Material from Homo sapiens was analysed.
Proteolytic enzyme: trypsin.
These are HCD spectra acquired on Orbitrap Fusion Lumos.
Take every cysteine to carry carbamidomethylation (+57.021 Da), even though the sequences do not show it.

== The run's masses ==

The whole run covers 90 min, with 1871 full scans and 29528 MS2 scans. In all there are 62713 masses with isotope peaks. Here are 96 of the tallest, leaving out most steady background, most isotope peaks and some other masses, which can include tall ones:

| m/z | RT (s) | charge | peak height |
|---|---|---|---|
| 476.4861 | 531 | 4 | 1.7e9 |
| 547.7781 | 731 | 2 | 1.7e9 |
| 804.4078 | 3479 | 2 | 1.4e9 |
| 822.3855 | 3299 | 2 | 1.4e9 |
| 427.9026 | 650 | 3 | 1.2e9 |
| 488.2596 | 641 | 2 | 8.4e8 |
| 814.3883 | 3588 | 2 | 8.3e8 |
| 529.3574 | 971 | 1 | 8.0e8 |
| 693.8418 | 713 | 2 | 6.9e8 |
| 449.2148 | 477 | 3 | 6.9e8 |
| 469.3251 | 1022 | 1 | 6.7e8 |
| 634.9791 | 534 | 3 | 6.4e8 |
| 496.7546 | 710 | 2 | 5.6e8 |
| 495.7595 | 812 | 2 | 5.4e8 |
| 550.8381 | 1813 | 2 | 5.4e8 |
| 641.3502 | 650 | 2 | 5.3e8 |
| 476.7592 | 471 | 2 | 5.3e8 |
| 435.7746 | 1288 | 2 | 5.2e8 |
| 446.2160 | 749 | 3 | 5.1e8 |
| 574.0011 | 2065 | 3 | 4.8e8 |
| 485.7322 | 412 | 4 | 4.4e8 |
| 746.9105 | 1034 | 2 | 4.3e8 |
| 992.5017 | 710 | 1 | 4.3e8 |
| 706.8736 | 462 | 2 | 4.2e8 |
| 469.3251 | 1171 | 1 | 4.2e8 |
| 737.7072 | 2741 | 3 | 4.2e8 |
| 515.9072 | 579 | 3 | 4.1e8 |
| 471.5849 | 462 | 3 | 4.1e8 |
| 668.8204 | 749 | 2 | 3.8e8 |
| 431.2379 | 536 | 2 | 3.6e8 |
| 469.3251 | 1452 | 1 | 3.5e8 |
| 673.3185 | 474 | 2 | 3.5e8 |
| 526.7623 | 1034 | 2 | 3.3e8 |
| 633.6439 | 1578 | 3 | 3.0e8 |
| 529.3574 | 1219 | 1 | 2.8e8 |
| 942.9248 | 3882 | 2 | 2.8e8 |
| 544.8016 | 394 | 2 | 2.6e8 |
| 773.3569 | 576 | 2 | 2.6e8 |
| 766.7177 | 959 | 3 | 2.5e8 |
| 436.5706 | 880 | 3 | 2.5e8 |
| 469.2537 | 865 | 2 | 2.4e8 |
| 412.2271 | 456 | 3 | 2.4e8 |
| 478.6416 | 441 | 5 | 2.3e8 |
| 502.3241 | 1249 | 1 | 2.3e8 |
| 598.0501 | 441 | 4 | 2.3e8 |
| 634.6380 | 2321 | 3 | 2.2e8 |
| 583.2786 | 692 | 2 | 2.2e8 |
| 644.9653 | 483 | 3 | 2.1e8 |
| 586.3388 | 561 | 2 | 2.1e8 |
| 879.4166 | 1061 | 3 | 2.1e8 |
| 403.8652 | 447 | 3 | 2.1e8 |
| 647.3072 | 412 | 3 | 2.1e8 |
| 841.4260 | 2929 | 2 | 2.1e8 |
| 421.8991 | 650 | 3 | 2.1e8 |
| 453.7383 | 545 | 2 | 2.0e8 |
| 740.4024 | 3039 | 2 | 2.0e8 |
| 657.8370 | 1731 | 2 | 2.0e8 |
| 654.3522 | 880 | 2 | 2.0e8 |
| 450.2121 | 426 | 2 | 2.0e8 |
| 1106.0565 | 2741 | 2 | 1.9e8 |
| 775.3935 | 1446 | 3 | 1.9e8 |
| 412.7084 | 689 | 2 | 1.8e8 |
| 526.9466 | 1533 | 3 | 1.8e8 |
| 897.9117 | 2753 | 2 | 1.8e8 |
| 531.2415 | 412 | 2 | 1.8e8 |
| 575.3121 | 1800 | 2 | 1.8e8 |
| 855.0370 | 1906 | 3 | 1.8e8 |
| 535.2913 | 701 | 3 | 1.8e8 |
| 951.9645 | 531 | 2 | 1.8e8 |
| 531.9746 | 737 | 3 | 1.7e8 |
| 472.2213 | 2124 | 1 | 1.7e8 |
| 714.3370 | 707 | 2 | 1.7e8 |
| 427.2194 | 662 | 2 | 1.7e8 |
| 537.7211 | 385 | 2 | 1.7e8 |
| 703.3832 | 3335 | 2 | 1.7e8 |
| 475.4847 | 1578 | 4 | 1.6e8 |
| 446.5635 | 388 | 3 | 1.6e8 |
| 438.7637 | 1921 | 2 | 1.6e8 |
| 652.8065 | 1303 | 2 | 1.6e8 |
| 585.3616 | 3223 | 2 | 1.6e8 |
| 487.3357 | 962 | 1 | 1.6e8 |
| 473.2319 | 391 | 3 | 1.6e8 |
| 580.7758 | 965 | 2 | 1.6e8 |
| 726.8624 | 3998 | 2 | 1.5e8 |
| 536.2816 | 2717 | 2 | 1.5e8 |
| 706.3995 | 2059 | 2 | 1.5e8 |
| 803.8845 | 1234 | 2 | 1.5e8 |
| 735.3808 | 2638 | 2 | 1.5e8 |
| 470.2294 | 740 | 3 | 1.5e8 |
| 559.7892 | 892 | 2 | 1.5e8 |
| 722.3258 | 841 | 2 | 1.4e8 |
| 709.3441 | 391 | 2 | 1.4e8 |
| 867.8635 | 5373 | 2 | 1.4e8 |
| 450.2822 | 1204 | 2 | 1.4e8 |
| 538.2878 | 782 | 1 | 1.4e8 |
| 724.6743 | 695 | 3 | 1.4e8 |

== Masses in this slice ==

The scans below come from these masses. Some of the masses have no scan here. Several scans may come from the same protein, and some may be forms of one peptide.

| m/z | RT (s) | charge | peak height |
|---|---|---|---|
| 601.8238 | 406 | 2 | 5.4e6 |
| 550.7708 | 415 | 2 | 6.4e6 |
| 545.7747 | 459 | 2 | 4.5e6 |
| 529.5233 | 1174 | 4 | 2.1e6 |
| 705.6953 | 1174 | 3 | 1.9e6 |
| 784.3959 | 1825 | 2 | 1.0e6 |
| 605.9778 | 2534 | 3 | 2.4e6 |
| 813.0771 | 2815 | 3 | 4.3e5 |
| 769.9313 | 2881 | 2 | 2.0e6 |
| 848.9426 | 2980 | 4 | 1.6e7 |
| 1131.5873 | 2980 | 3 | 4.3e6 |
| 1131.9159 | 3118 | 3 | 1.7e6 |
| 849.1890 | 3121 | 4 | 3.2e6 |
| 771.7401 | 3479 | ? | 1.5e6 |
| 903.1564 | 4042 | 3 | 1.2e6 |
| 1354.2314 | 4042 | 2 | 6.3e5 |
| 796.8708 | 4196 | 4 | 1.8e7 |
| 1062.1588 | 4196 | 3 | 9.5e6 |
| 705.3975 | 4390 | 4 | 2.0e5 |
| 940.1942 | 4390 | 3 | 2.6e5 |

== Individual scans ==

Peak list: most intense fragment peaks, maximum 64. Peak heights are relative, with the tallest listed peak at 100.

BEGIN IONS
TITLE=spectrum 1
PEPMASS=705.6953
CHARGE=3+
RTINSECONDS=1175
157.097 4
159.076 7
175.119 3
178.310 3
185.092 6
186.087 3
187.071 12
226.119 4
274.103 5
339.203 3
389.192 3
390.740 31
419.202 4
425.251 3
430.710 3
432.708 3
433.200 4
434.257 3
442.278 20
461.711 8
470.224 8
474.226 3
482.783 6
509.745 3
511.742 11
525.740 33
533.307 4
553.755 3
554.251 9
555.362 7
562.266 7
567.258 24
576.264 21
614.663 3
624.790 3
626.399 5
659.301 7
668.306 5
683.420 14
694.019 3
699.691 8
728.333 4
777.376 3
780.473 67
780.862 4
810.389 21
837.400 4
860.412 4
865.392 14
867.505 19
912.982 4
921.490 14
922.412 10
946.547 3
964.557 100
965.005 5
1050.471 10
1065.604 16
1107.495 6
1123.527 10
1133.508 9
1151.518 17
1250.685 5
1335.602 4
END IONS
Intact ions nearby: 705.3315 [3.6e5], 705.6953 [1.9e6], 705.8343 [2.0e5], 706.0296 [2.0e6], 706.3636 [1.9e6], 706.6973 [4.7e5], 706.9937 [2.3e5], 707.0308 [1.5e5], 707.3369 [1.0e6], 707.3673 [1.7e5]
Sequence: DASPGRGSHGQTPSPGALPLGR
Confidence in the match: near certain
Next best: none in contention
Annotation: 175.119 -> y1, 442.278 -> y4, 555.362 -> y5, 626.399 -> y6, 683.420 -> y7, 780.473 -> y8, 390.740 -> y8^2+, 867.505 -> y9, 434.257 -> y9^2+, 964.557 -> y10, 482.783 -> y10^2+, 1065.604 -> y11, 533.307 -> y11^2+, 1250.685 -> y13, 921.490 -> y19^2+, 614.663 -> y19^3+, 965.005 -> y20^2+, 187.071 -> b2, 274.103 -> b3, 728.333 -> b8, 865.392 -> b9, 433.200 -> b9^2+, 922.412 -> b10, 461.711 -> b10^2+, 1050.471 -> b11, 525.740 -> b11^2+, 1151.518 -> b12, 576.264 -> b12^2+, 624.790 -> b13^2+, 1335.602 -> b14, 668.306 -> b14^2+, 780.862 -> b17^2+, 837.400 -> b18^2+, 425.251 -> y4-17, 946.547 -> y10-18, 912.982 -> y19-17^2+, 567.258 -> b6-17, 1133.508 -> b12-18, 659.301 -> b14-18^2+, 159.076 -> a2, 1123.527 -> a12, 699.691 -> parent-18^3+, 157.097 -> internal SP-28, 185.092 -> internal SP, 186.087 -> internal GQ, 226.119 -> internal PGA, 339.203 -> internal PGAL

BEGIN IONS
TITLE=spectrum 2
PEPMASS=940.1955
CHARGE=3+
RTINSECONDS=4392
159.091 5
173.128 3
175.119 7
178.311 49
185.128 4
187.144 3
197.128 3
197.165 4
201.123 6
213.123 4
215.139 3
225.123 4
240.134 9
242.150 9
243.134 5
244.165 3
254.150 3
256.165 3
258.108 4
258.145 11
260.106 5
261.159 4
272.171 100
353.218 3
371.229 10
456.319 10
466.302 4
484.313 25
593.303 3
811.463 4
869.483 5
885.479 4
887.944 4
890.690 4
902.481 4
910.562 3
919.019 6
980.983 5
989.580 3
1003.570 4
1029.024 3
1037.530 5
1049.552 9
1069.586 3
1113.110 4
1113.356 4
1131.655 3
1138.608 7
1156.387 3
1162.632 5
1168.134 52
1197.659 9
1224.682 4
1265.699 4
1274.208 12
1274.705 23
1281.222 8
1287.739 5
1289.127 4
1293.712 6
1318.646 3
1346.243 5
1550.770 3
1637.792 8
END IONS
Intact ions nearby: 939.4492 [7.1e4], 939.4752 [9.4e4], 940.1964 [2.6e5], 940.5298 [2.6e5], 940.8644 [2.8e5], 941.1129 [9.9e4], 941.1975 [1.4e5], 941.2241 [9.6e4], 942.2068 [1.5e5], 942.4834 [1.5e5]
Sequence: KELIPTEEALRLLDAQLATGGIVDPR
Confidence in the match: very likely
Next best: none in contention
Annotation: 175.119 -> y1, 272.171 -> y2, 885.479 -> y9, 1197.659 -> y12, 1168.134 -> y22^2+, 1224.682 -> y23^2+, 1281.222 -> y24^2+, 258.145 -> b2, 371.229 -> b3, 484.313 -> b4, 811.463 -> b7, 1274.208 -> b24^2+, 240.134 -> b2-18, 353.218 -> b3-18, 466.302 -> b4-18, 1265.699 -> b24-17^2+, 456.319 -> a4, 185.128 -> internal AL, 215.139 -> internal EL-28, 225.123 -> internal EL-18, 242.150 -> internal QL, 243.134 -> internal EL, 1274.705 -> b24^2+ isotope

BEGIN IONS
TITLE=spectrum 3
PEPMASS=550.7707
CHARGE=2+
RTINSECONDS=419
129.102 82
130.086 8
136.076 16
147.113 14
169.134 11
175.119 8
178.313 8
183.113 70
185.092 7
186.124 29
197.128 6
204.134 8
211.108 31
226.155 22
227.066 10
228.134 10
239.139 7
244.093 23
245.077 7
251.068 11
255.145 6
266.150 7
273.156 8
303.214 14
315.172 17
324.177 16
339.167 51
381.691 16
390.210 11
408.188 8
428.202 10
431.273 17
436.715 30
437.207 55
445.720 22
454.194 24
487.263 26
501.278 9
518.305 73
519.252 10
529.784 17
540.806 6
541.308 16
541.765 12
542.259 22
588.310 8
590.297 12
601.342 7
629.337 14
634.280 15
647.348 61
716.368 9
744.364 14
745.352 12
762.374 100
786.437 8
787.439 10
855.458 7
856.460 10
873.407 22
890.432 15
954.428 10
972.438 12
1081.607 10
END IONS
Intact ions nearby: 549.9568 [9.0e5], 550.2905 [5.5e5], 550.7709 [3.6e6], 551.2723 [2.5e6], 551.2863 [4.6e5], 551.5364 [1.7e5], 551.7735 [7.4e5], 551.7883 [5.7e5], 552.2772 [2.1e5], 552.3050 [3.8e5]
Sequence: [Gln->pyro-Glu]-QVQDESQRK
Confidence in the match: near certain
Next best: none in contention
Annotation: 147.113 -> y1, 303.214 -> y2, 431.273 -> y3, 518.305 -> y4, 647.348 -> y5, 324.177 -> y5^2+, 762.374 -> y6, 381.691 -> y6^2+, 890.432 -> y7, 445.720 -> y7^2+, 211.108 -> b2, 339.167 -> b3, 454.194 -> b4, 954.428 -> b8, 129.102 -> y1-18, 130.086 -> y1-17, 501.278 -> y4-17, 629.337 -> y5-18, 315.172 -> y5-18^2+, 744.364 -> y6-18, 745.352 -> y6-17, 873.407 -> y7-17, 436.715 -> y7-18^2+, 437.207 -> y7-17^2+, 183.113 -> a2, 541.765 -> parent-18^2+, 542.259 -> parent-17^2+, 227.066 -> internal DE-18, 228.134 -> internal VQ, 244.093 -> internal QD, 245.077 -> internal DE

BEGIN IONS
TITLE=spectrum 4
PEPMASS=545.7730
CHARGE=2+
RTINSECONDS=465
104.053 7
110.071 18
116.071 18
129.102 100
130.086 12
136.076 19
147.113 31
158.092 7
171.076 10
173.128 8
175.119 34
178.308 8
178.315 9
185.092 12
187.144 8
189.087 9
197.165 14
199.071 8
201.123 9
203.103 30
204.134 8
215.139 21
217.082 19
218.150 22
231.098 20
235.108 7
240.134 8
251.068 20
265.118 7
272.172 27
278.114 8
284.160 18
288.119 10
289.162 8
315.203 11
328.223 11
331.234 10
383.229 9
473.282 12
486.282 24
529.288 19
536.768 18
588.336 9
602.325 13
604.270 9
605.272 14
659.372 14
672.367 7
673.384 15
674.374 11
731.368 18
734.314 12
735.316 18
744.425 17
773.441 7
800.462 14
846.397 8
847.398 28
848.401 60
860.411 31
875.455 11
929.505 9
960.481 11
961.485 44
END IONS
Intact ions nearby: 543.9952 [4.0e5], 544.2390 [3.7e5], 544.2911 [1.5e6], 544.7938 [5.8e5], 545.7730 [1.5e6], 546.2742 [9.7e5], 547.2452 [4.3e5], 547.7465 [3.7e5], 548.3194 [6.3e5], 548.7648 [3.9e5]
Sequence: QSSEAEIQAK
Confidence in the match: very likely
Next best: none in contention
Annotation: 147.113 -> y1, 218.150 -> y2, 588.336 -> y5, 659.372 -> y6, 875.455 -> y8, 129.102 -> y1-18, 130.086 -> y1-17, 201.123 -> y2-17, 199.071 -> b2-17, 536.768 -> parent-18^2+

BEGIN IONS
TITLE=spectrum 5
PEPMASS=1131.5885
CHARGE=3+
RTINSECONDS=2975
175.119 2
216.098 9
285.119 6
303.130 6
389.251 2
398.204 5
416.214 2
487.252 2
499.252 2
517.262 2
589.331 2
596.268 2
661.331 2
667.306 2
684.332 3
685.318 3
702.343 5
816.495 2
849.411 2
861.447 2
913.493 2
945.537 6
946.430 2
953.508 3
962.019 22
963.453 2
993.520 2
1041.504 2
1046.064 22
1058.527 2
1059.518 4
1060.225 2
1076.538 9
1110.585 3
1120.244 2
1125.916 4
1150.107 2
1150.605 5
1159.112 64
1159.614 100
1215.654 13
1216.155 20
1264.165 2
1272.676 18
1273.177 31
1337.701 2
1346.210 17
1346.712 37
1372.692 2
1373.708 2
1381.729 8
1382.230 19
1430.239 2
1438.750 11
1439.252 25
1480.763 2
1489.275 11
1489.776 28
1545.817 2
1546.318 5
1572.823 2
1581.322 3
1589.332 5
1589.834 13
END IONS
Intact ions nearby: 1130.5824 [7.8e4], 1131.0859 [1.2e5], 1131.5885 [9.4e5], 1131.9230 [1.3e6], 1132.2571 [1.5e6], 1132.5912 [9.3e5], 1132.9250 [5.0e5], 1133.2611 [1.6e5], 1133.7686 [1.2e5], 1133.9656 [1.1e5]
Sequence: SQSLTNAFNLPEPAPPRPSLSQDEVKAETIR
Confidence in the match: near certain
Next best: none in contention
Annotation: 175.119 -> y1, 389.251 -> y3, 589.331 -> y5, 816.495 -> y7, 945.537 -> y8, 1572.823 -> y14, 913.493 -> y16^2+, 962.019 -> y17^2+, 1046.064 -> y19^2+, 1110.585 -> y20^2+, 1159.112 -> y21^2+, 1215.654 -> y22^2+, 1272.676 -> y23^2+, 1346.210 -> y24^2+, 1381.729 -> y25^2+, 1438.750 -> y26^2+, 1489.275 -> y27^2+, 1545.817 -> y28^2+, 1589.332 -> y29^2+, 216.098 -> b2, 303.130 -> b3, 416.214 -> b4, 517.262 -> b5, 702.343 -> b7, 849.411 -> b8, 963.453 -> b9, 1076.538 -> b10, 953.508 -> y17-17^2+, 1150.107 -> y21-18^2+, 1150.605 -> y21-17^2+, 1264.165 -> y23-17^2+, 1337.701 -> y24-17^2+, 1430.239 -> y26-17^2+, 1480.763 -> y27-17^2+, 285.119 -> b3-18, 398.204 -> b4-18, 499.252 -> b5-18, 684.332 -> b7-18, 685.318 -> b7-17, 946.430 -> b9-17, 1058.527 -> b10-18, 1059.518 -> b10-17, 1125.916 -> parent-17^3+, 1159.614 -> y21^2+ isotope, 1216.155 -> y22^2+ isotope, 1273.177 -> y23^2+ isotope, 1346.712 -> y24^2+ isotope, 1382.230 -> y25^2+ isotope, 1439.252 -> y26^2+ isotope, 1489.776 -> y27^2+ isotope, 1546.318 -> y28^2+ isotope, 1589.834 -> y29^2+ isotope

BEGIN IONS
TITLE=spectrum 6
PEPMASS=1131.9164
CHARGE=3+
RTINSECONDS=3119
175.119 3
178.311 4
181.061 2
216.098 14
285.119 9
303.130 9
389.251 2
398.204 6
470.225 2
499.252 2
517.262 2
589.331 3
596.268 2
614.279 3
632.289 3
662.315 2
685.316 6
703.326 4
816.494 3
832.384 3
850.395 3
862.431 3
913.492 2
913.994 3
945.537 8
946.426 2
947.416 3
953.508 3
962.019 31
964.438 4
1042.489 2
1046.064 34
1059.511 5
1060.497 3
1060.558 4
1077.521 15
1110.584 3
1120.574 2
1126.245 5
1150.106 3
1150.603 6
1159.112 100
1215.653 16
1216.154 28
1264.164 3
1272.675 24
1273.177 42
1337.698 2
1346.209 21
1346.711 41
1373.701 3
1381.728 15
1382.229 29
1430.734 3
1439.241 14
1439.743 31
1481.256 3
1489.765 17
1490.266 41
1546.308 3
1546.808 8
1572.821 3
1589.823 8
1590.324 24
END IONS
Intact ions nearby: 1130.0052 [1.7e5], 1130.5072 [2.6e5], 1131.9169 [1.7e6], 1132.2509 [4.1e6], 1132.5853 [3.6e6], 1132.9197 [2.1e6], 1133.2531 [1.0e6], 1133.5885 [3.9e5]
Relative to scan 5, this peptide measures about 0.98 Da heavier. The peaks in common include scan 5's y17^2+, y19^2+, y20^2+, y21^2+, y22^2+, y23^2+, y24^2+ and y25^2+. Moved by the same mass, divided by the ion's charge: that scan's b7 to 703.326, b8 to 850.395, b9 to 964.438, b10 to 1077.521, y26^2+ to 1439.241.
Sequence: SQSLTN[Deamidated]AFNLPEPAPPRPSLSQDEVKAETIR
Confidence in the match: near certain
Next best: none in contention
Annotation: 175.119 -> y1, 389.251 -> y3, 589.331 -> y5, 816.494 -> y7, 945.537 -> y8, 1060.558 -> y9, 1572.821 -> y14, 913.492 -> y16^2+, 962.019 -> y17^2+, 1046.064 -> y19^2+, 1110.584 -> y20^2+, 1159.112 -> y21^2+, 1215.653 -> y22^2+, 1272.675 -> y23^2+, 1346.209 -> y24^2+, 1381.728 -> y25^2+, 1439.241 -> y26^2+, 1489.765 -> y27^2+, 1546.308 -> y28^2+, 1589.823 -> y29^2+, 216.098 -> b2, 303.130 -> b3, 517.262 -> b5, 632.289 -> b6, 703.326 -> b7, 850.395 -> b8, 964.438 -> b9, 1077.521 -> b10, 953.508 -> y17-17^2+, 1150.106 -> y21-18^2+, 1150.603 -> y21-17^2+, 1264.164 -> y23-17^2+, 1337.698 -> y24-17^2+, 1430.734 -> y26-17^2+, 1481.256 -> y27-17^2+, 285.119 -> b3-18, 398.204 -> b4-18, 499.252 -> b5-18, 614.279 -> b6-18, 685.316 -> b7-18, 832.384 -> b8-18, 946.426 -> b9-18, 947.416 -> b9-17, 1059.511 -> b10-18, 1060.497 -> b10-17, 1126.245 -> parent-17^3+, 913.994 -> y16^2+ isotope, 1216.154 -> y22^2+ isotope, 1273.177 -> y23^2+ isotope, 1346.711 -> y24^2+ isotope, 1382.229 -> y25^2+ isotope, 1439.743 -> y26^2+ isotope, 1490.266 -> y27^2+ isotope, 1546.808 -> y28^2+ isotope, 1590.324 -> y29^2+ isotope

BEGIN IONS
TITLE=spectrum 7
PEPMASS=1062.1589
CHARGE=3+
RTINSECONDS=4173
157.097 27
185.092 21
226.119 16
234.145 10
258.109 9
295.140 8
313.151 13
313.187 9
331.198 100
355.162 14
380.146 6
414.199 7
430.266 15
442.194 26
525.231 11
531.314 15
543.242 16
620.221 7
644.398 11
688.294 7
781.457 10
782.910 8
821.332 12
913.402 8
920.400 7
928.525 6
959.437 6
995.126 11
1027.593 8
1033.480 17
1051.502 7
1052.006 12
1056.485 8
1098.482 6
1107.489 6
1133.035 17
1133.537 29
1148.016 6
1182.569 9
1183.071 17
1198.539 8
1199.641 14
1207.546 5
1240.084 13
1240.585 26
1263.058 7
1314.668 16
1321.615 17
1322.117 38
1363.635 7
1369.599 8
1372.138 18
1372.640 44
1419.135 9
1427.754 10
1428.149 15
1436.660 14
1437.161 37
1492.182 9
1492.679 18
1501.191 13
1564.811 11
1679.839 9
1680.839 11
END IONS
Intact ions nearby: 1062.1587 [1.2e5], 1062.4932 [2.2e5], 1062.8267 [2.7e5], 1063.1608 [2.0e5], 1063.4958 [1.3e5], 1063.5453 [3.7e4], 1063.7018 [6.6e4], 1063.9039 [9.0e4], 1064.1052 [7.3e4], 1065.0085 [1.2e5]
Sequence: SPQETYDVYCYVDHLDGDVFHLTVPSK
Confidence in the match: near certain
Next best: none in contention
Annotation: 234.145 -> y2, 331.198 -> y3, 430.266 -> y4, 531.314 -> y5, 644.398 -> y6, 781.457 -> y7, 928.525 -> y8, 1027.593 -> y9, 1199.641 -> y11, 1314.668 -> y12, 1427.754 -> y13, 1564.811 -> y14, 782.910 -> y14^2+, 1679.839 -> y15, 1051.502 -> y18^2+, 1133.035 -> y19^2+, 1182.569 -> y20^2+, 1240.084 -> y21^2+, 1321.615 -> y22^2+, 1372.138 -> y23^2+, 1436.660 -> y24^2+, 185.092 -> b2, 313.151 -> b3, 442.194 -> b4, 543.242 -> b5, 821.332 -> b7, 920.400 -> b8, 313.187 -> y3-18, 1363.635 -> y23-17^2+, 1428.149 -> y24-17^2+, 1492.182 -> y25-17^2+, 295.140 -> b3-18, 525.231 -> b5-18, 688.294 -> b6-18, 1369.599 -> b23-17^2+, 1419.135 -> b24-17^2+, 157.097 -> a2, 414.199 -> a4, 1056.485 -> parent-17^3+, 226.119 -> internal PQ, 258.109 -> internal QE, 355.162 -> internal PQE, 380.146 -> internal TYD, 1052.006 -> y18^2+ isotope, 1133.537 -> y19^2+ isotope, 1183.071 -> y20^2+ isotope, 1240.585 -> y21^2+ isotope, 1322.117 -> y22^2+ isotope, 1372.640 -> y23^2+ isotope, 1437.161 -> y24^2+ isotope, 1492.679 -> y25-17^2+ isotope, 1680.839 -> y15 isotope

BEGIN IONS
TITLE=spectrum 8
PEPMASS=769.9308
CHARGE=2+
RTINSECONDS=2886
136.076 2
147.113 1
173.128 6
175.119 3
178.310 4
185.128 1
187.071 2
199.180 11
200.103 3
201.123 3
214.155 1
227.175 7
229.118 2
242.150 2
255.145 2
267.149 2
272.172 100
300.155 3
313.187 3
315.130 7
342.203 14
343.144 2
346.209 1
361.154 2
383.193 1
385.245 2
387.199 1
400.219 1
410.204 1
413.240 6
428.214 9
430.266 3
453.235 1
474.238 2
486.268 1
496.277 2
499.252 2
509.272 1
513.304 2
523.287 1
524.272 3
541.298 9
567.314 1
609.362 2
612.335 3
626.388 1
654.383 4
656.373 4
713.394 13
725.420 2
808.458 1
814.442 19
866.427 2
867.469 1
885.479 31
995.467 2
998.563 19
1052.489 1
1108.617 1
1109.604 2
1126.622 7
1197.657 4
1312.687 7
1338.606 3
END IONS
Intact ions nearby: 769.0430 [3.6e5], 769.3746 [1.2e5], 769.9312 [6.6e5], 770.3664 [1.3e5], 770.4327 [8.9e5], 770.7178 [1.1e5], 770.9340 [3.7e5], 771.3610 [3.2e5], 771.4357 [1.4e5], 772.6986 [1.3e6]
Against scan 2, this peptide measures about 1279.72 Da lighter. Shared peaks include scan 2's y1, y2, y9 and y12.
Sequence: LLDAQLATGGIVDPR
Confidence in the match: near certain
Next best: none in contention
Annotation: 175.119 -> y1, 272.172 -> y2, 387.199 -> y3, 486.268 -> y4, 656.373 -> y6, 713.394 -> y7, 814.442 -> y8, 885.479 -> y9, 998.563 -> y10, 1126.622 -> y11, 1197.657 -> y12, 1312.687 -> y13, 227.175 -> b2, 342.203 -> b3, 413.240 -> b4, 541.298 -> b5, 654.383 -> b6, 725.420 -> b7, 255.145 -> y2-17, 867.469 -> y9-18, 1108.617 -> y11-18, 1109.604 -> y11-17, 523.287 -> b5-18, 524.272 -> b5-17, 808.458 -> b8-18, 199.180 -> a2, 385.245 -> a4, 513.304 -> a5, 626.388 -> a6, 185.128 -> internal LA, 187.071 -> internal DA, 200.103 -> internal AQ, 214.155 -> internal QL-28, 229.118 -> internal LD, 242.150 -> internal QL, 300.155 -> internal LDA, 313.187 -> internal AQL, 315.130 -> internal DAQ, 428.214 -> internal LDAQ
Looks chimeric with: SIDDLEDELYAQK (2+, m/z 769.87): 147.113 -> y1, 201.123 -> b2, 346.209 -> y3, 509.272 -> y4, 866.427 -> y7, 995.467 -> y8, 1338.606 -> y11

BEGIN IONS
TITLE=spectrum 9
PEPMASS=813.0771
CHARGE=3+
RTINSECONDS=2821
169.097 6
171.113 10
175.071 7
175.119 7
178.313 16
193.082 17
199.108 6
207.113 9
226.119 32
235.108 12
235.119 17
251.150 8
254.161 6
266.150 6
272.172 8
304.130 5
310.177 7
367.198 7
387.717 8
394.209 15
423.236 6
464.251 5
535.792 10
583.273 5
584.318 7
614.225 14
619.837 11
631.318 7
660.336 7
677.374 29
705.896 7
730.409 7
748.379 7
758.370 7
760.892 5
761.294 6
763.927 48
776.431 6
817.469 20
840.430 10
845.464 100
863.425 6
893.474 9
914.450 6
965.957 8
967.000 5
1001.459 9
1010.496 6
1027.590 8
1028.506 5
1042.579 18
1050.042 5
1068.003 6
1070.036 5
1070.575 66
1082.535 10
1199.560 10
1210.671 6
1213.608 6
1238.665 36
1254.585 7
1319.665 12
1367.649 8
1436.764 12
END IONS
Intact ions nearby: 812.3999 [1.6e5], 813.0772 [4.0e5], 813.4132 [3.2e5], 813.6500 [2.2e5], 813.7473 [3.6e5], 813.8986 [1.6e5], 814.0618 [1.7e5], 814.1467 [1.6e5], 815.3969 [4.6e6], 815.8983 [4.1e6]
Sequence: RPPPASAPAPQPAPTPSVGSSFFSS
Confidence in the match: very likely
Next best: none in contention
Annotation: 193.082 -> y2, 1001.459 -> y10, 1199.560 -> y12, 1367.649 -> y14, 254.161 -> b2, 677.374 -> b7, 387.717 -> b8^2+, 845.464 -> b9, 423.236 -> b9^2+, 1070.575 -> b11, 535.792 -> b11^2+, 584.318 -> b12^2+, 1238.665 -> b13, 619.837 -> b13^2+, 1436.764 -> b15, 175.071 -> y2-18, 251.150 -> b5-18^2+, 967.000 -> b21-18^2+, 817.469 -> a9, 1042.579 -> a11, 1210.671 -> a13, 169.097 -> internal PA, 171.113 -> internal PT-28, 199.108 -> internal PT, 207.113 -> internal SF-28, 226.119 -> internal PQ, 235.108 -> internal SF, 266.150 -> internal PPA, 367.198 -> internal PAPT, 394.209 -> internal PAPQ, 464.251 -> internal PAPTP

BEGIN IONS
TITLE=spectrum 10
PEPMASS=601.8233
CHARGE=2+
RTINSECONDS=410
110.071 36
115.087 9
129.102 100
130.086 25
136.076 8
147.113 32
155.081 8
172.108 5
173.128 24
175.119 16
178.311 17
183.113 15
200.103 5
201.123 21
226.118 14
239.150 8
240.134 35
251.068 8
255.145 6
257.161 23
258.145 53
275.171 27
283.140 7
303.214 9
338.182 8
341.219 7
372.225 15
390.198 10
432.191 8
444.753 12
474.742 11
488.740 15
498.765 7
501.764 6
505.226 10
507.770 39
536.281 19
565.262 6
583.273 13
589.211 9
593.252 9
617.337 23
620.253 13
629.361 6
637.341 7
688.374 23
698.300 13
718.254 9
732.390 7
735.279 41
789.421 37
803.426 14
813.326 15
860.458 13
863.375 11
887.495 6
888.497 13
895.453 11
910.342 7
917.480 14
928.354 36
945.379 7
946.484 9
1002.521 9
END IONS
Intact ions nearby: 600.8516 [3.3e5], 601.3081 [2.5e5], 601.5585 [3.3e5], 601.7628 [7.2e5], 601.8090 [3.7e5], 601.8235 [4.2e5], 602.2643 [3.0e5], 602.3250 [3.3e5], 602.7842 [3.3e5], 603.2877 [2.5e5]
Sequence: SLAQAEAEKQK
Confidence in the match: near certain
Next best: none in contention
Annotation: 147.113 -> y1, 275.171 -> y2, 732.390 -> y6, 803.426 -> y7, 1002.521 -> y9, 501.764 -> y9^2+, 201.123 -> b2, 129.102 -> y1-18, 130.086 -> y1-17, 257.161 -> y2-18, 258.145 -> y2-17, 183.113 -> b2-18, 583.273 -> b6-17, 173.128 -> a2

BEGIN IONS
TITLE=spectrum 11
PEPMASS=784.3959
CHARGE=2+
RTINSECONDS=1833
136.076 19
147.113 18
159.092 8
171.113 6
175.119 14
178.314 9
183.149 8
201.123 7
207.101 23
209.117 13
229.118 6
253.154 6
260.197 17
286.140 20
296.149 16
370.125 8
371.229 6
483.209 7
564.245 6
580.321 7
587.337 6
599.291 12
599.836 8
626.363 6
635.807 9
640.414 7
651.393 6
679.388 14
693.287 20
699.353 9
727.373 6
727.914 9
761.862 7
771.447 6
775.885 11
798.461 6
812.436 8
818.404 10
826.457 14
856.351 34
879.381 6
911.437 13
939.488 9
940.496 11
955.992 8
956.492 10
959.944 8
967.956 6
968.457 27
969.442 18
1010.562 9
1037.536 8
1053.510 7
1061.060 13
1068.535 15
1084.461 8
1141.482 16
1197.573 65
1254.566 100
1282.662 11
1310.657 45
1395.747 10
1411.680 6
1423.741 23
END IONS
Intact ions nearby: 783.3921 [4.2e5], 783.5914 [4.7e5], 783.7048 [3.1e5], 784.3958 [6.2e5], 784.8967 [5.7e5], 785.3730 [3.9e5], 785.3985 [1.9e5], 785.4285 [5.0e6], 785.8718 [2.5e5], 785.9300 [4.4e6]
Sequence: [Gln->pyro-Glu]-QEELQQLEQQRR
Confidence in the match: very likely
Next best: none in contention
Annotation: 175.119 -> y1, 587.337 -> y4, 599.836 -> y9^2+, 370.125 -> b3, 483.209 -> b4, 699.353 -> y5-17, 812.436 -> y6-17, 940.496 -> y7-17, 775.885 -> parent-17^2+

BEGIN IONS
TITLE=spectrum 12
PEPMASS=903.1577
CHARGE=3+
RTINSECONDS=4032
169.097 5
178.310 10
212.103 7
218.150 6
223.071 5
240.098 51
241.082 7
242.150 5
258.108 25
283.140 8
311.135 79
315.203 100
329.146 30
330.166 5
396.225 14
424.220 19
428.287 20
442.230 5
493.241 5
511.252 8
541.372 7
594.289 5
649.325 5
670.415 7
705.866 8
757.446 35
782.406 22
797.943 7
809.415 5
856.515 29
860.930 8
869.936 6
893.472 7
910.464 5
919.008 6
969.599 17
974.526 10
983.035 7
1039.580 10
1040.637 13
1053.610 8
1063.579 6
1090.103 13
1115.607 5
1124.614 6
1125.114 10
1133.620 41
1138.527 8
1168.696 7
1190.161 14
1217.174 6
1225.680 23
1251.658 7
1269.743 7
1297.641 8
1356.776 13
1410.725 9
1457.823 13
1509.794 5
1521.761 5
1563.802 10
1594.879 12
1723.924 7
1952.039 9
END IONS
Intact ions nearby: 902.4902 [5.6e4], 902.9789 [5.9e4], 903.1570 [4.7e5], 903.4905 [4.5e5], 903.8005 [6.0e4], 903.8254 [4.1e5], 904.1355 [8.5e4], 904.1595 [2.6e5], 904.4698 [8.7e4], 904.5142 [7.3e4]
Sequence: EQALSTLQLEHTSTQALVSELLPAK
Confidence in the match: near certain
Next best: none in contention
Annotation: 218.150 -> y2, 315.203 -> y3, 428.287 -> y4, 541.372 -> y5, 670.415 -> y6, 757.446 -> y7, 856.515 -> y8, 969.599 -> y9, 1040.637 -> y10, 1168.696 -> y11, 1269.743 -> y12, 1356.776 -> y13, 1457.823 -> y14, 1594.879 -> y15, 797.943 -> y15^2+, 1723.924 -> y16, 919.008 -> y17^2+, 983.035 -> y18^2+, 1039.580 -> y19^2+, 1090.103 -> y20^2+, 1133.620 -> y21^2+, 1190.161 -> y22^2+, 1225.680 -> y23^2+, 258.108 -> b2, 329.146 -> b3, 442.230 -> b4, 869.936 -> b16^2+, 974.526 -> y18-17^2+, 1124.614 -> y21-18^2+, 1125.114 -> y21-17^2+, 1217.174 -> y23-17^2+, 240.098 -> b2-18, 241.082 -> b2-17, 311.135 -> b3-18, 424.220 -> b4-18, 511.252 -> b5-18, 1521.761 -> b14-18, 860.930 -> b16-18^2+, 169.097 -> internal PA, 242.150 -> internal LQ, 330.166 -> internal SEL

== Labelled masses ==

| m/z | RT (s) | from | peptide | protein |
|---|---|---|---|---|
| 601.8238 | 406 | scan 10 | SLAQAEAEKQK | PLEC |
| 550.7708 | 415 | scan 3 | [Gln->pyro-Glu]-QVQDESQRK | PLEC |
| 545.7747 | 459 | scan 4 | QSSEAEIQAK | PLEC |
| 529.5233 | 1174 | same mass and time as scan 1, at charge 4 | DASPGRGSHGQTPSPGALPLGR | SYN1 |
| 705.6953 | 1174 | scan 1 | DASPGRGSHGQTPSPGALPLGR | SYN1 |
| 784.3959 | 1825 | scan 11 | [Gln->pyro-Glu]-QEELQQLEQQRR | PLEC |
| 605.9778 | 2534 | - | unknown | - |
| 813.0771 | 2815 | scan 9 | RPPPASAPAPQPAPTPSVGSSFFSS | SYN2 |
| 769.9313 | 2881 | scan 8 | LLDAQLATGGIVDPR | PLEC |
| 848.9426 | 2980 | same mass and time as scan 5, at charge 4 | SQSLTNAFNLPEPAPPRPSLSQDEVKAETIR | SYN1 |
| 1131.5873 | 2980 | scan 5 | SQSLTNAFNLPEPAPPRPSLSQDEVKAETIR | SYN1 |
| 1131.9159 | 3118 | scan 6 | SQSLTN[Deamidated]AFNLPEPAPPRPSLSQDEVKAETIR | SYN1 |
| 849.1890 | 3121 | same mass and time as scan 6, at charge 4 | SQSLTN[Deamidated]AFNLPEPAPPRPSLSQDEVKAETIR | SYN1 |
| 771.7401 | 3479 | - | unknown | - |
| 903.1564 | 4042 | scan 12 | EQALSTLQLEHTSTQALVSELLPAK | NUMA1 |
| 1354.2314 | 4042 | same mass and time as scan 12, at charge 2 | EQALSTLQLEHTSTQALVSELLPAK | NUMA1 |
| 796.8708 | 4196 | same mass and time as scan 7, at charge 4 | SPQETYDVYCYVDHLDGDVFHLTVPSK | VCAN |
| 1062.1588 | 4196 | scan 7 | SPQETYDVYCYVDHLDGDVFHLTVPSK | VCAN |
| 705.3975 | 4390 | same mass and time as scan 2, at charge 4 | KELIPTEEALRLLDAQLATGGIVDPR | PLEC |
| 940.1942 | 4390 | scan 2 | KELIPTEEALRLLDAQLATGGIVDPR | PLEC |

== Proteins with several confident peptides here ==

- Scans 1, 5 and 6: 2 peptides of Synapsin-1 (SYN1, P17600). These scans cover residues 425-446 and 663-693 of its 705 residues.
- Scans 2, 3, 4, 8, 10 and 11: 6 peptides of Plectin (PLEC, Q15149). These scans cover residues 1564-1573, 1639-1647, 1793-1803, 2707-2718 and 3925-3950 of its 4684 residues.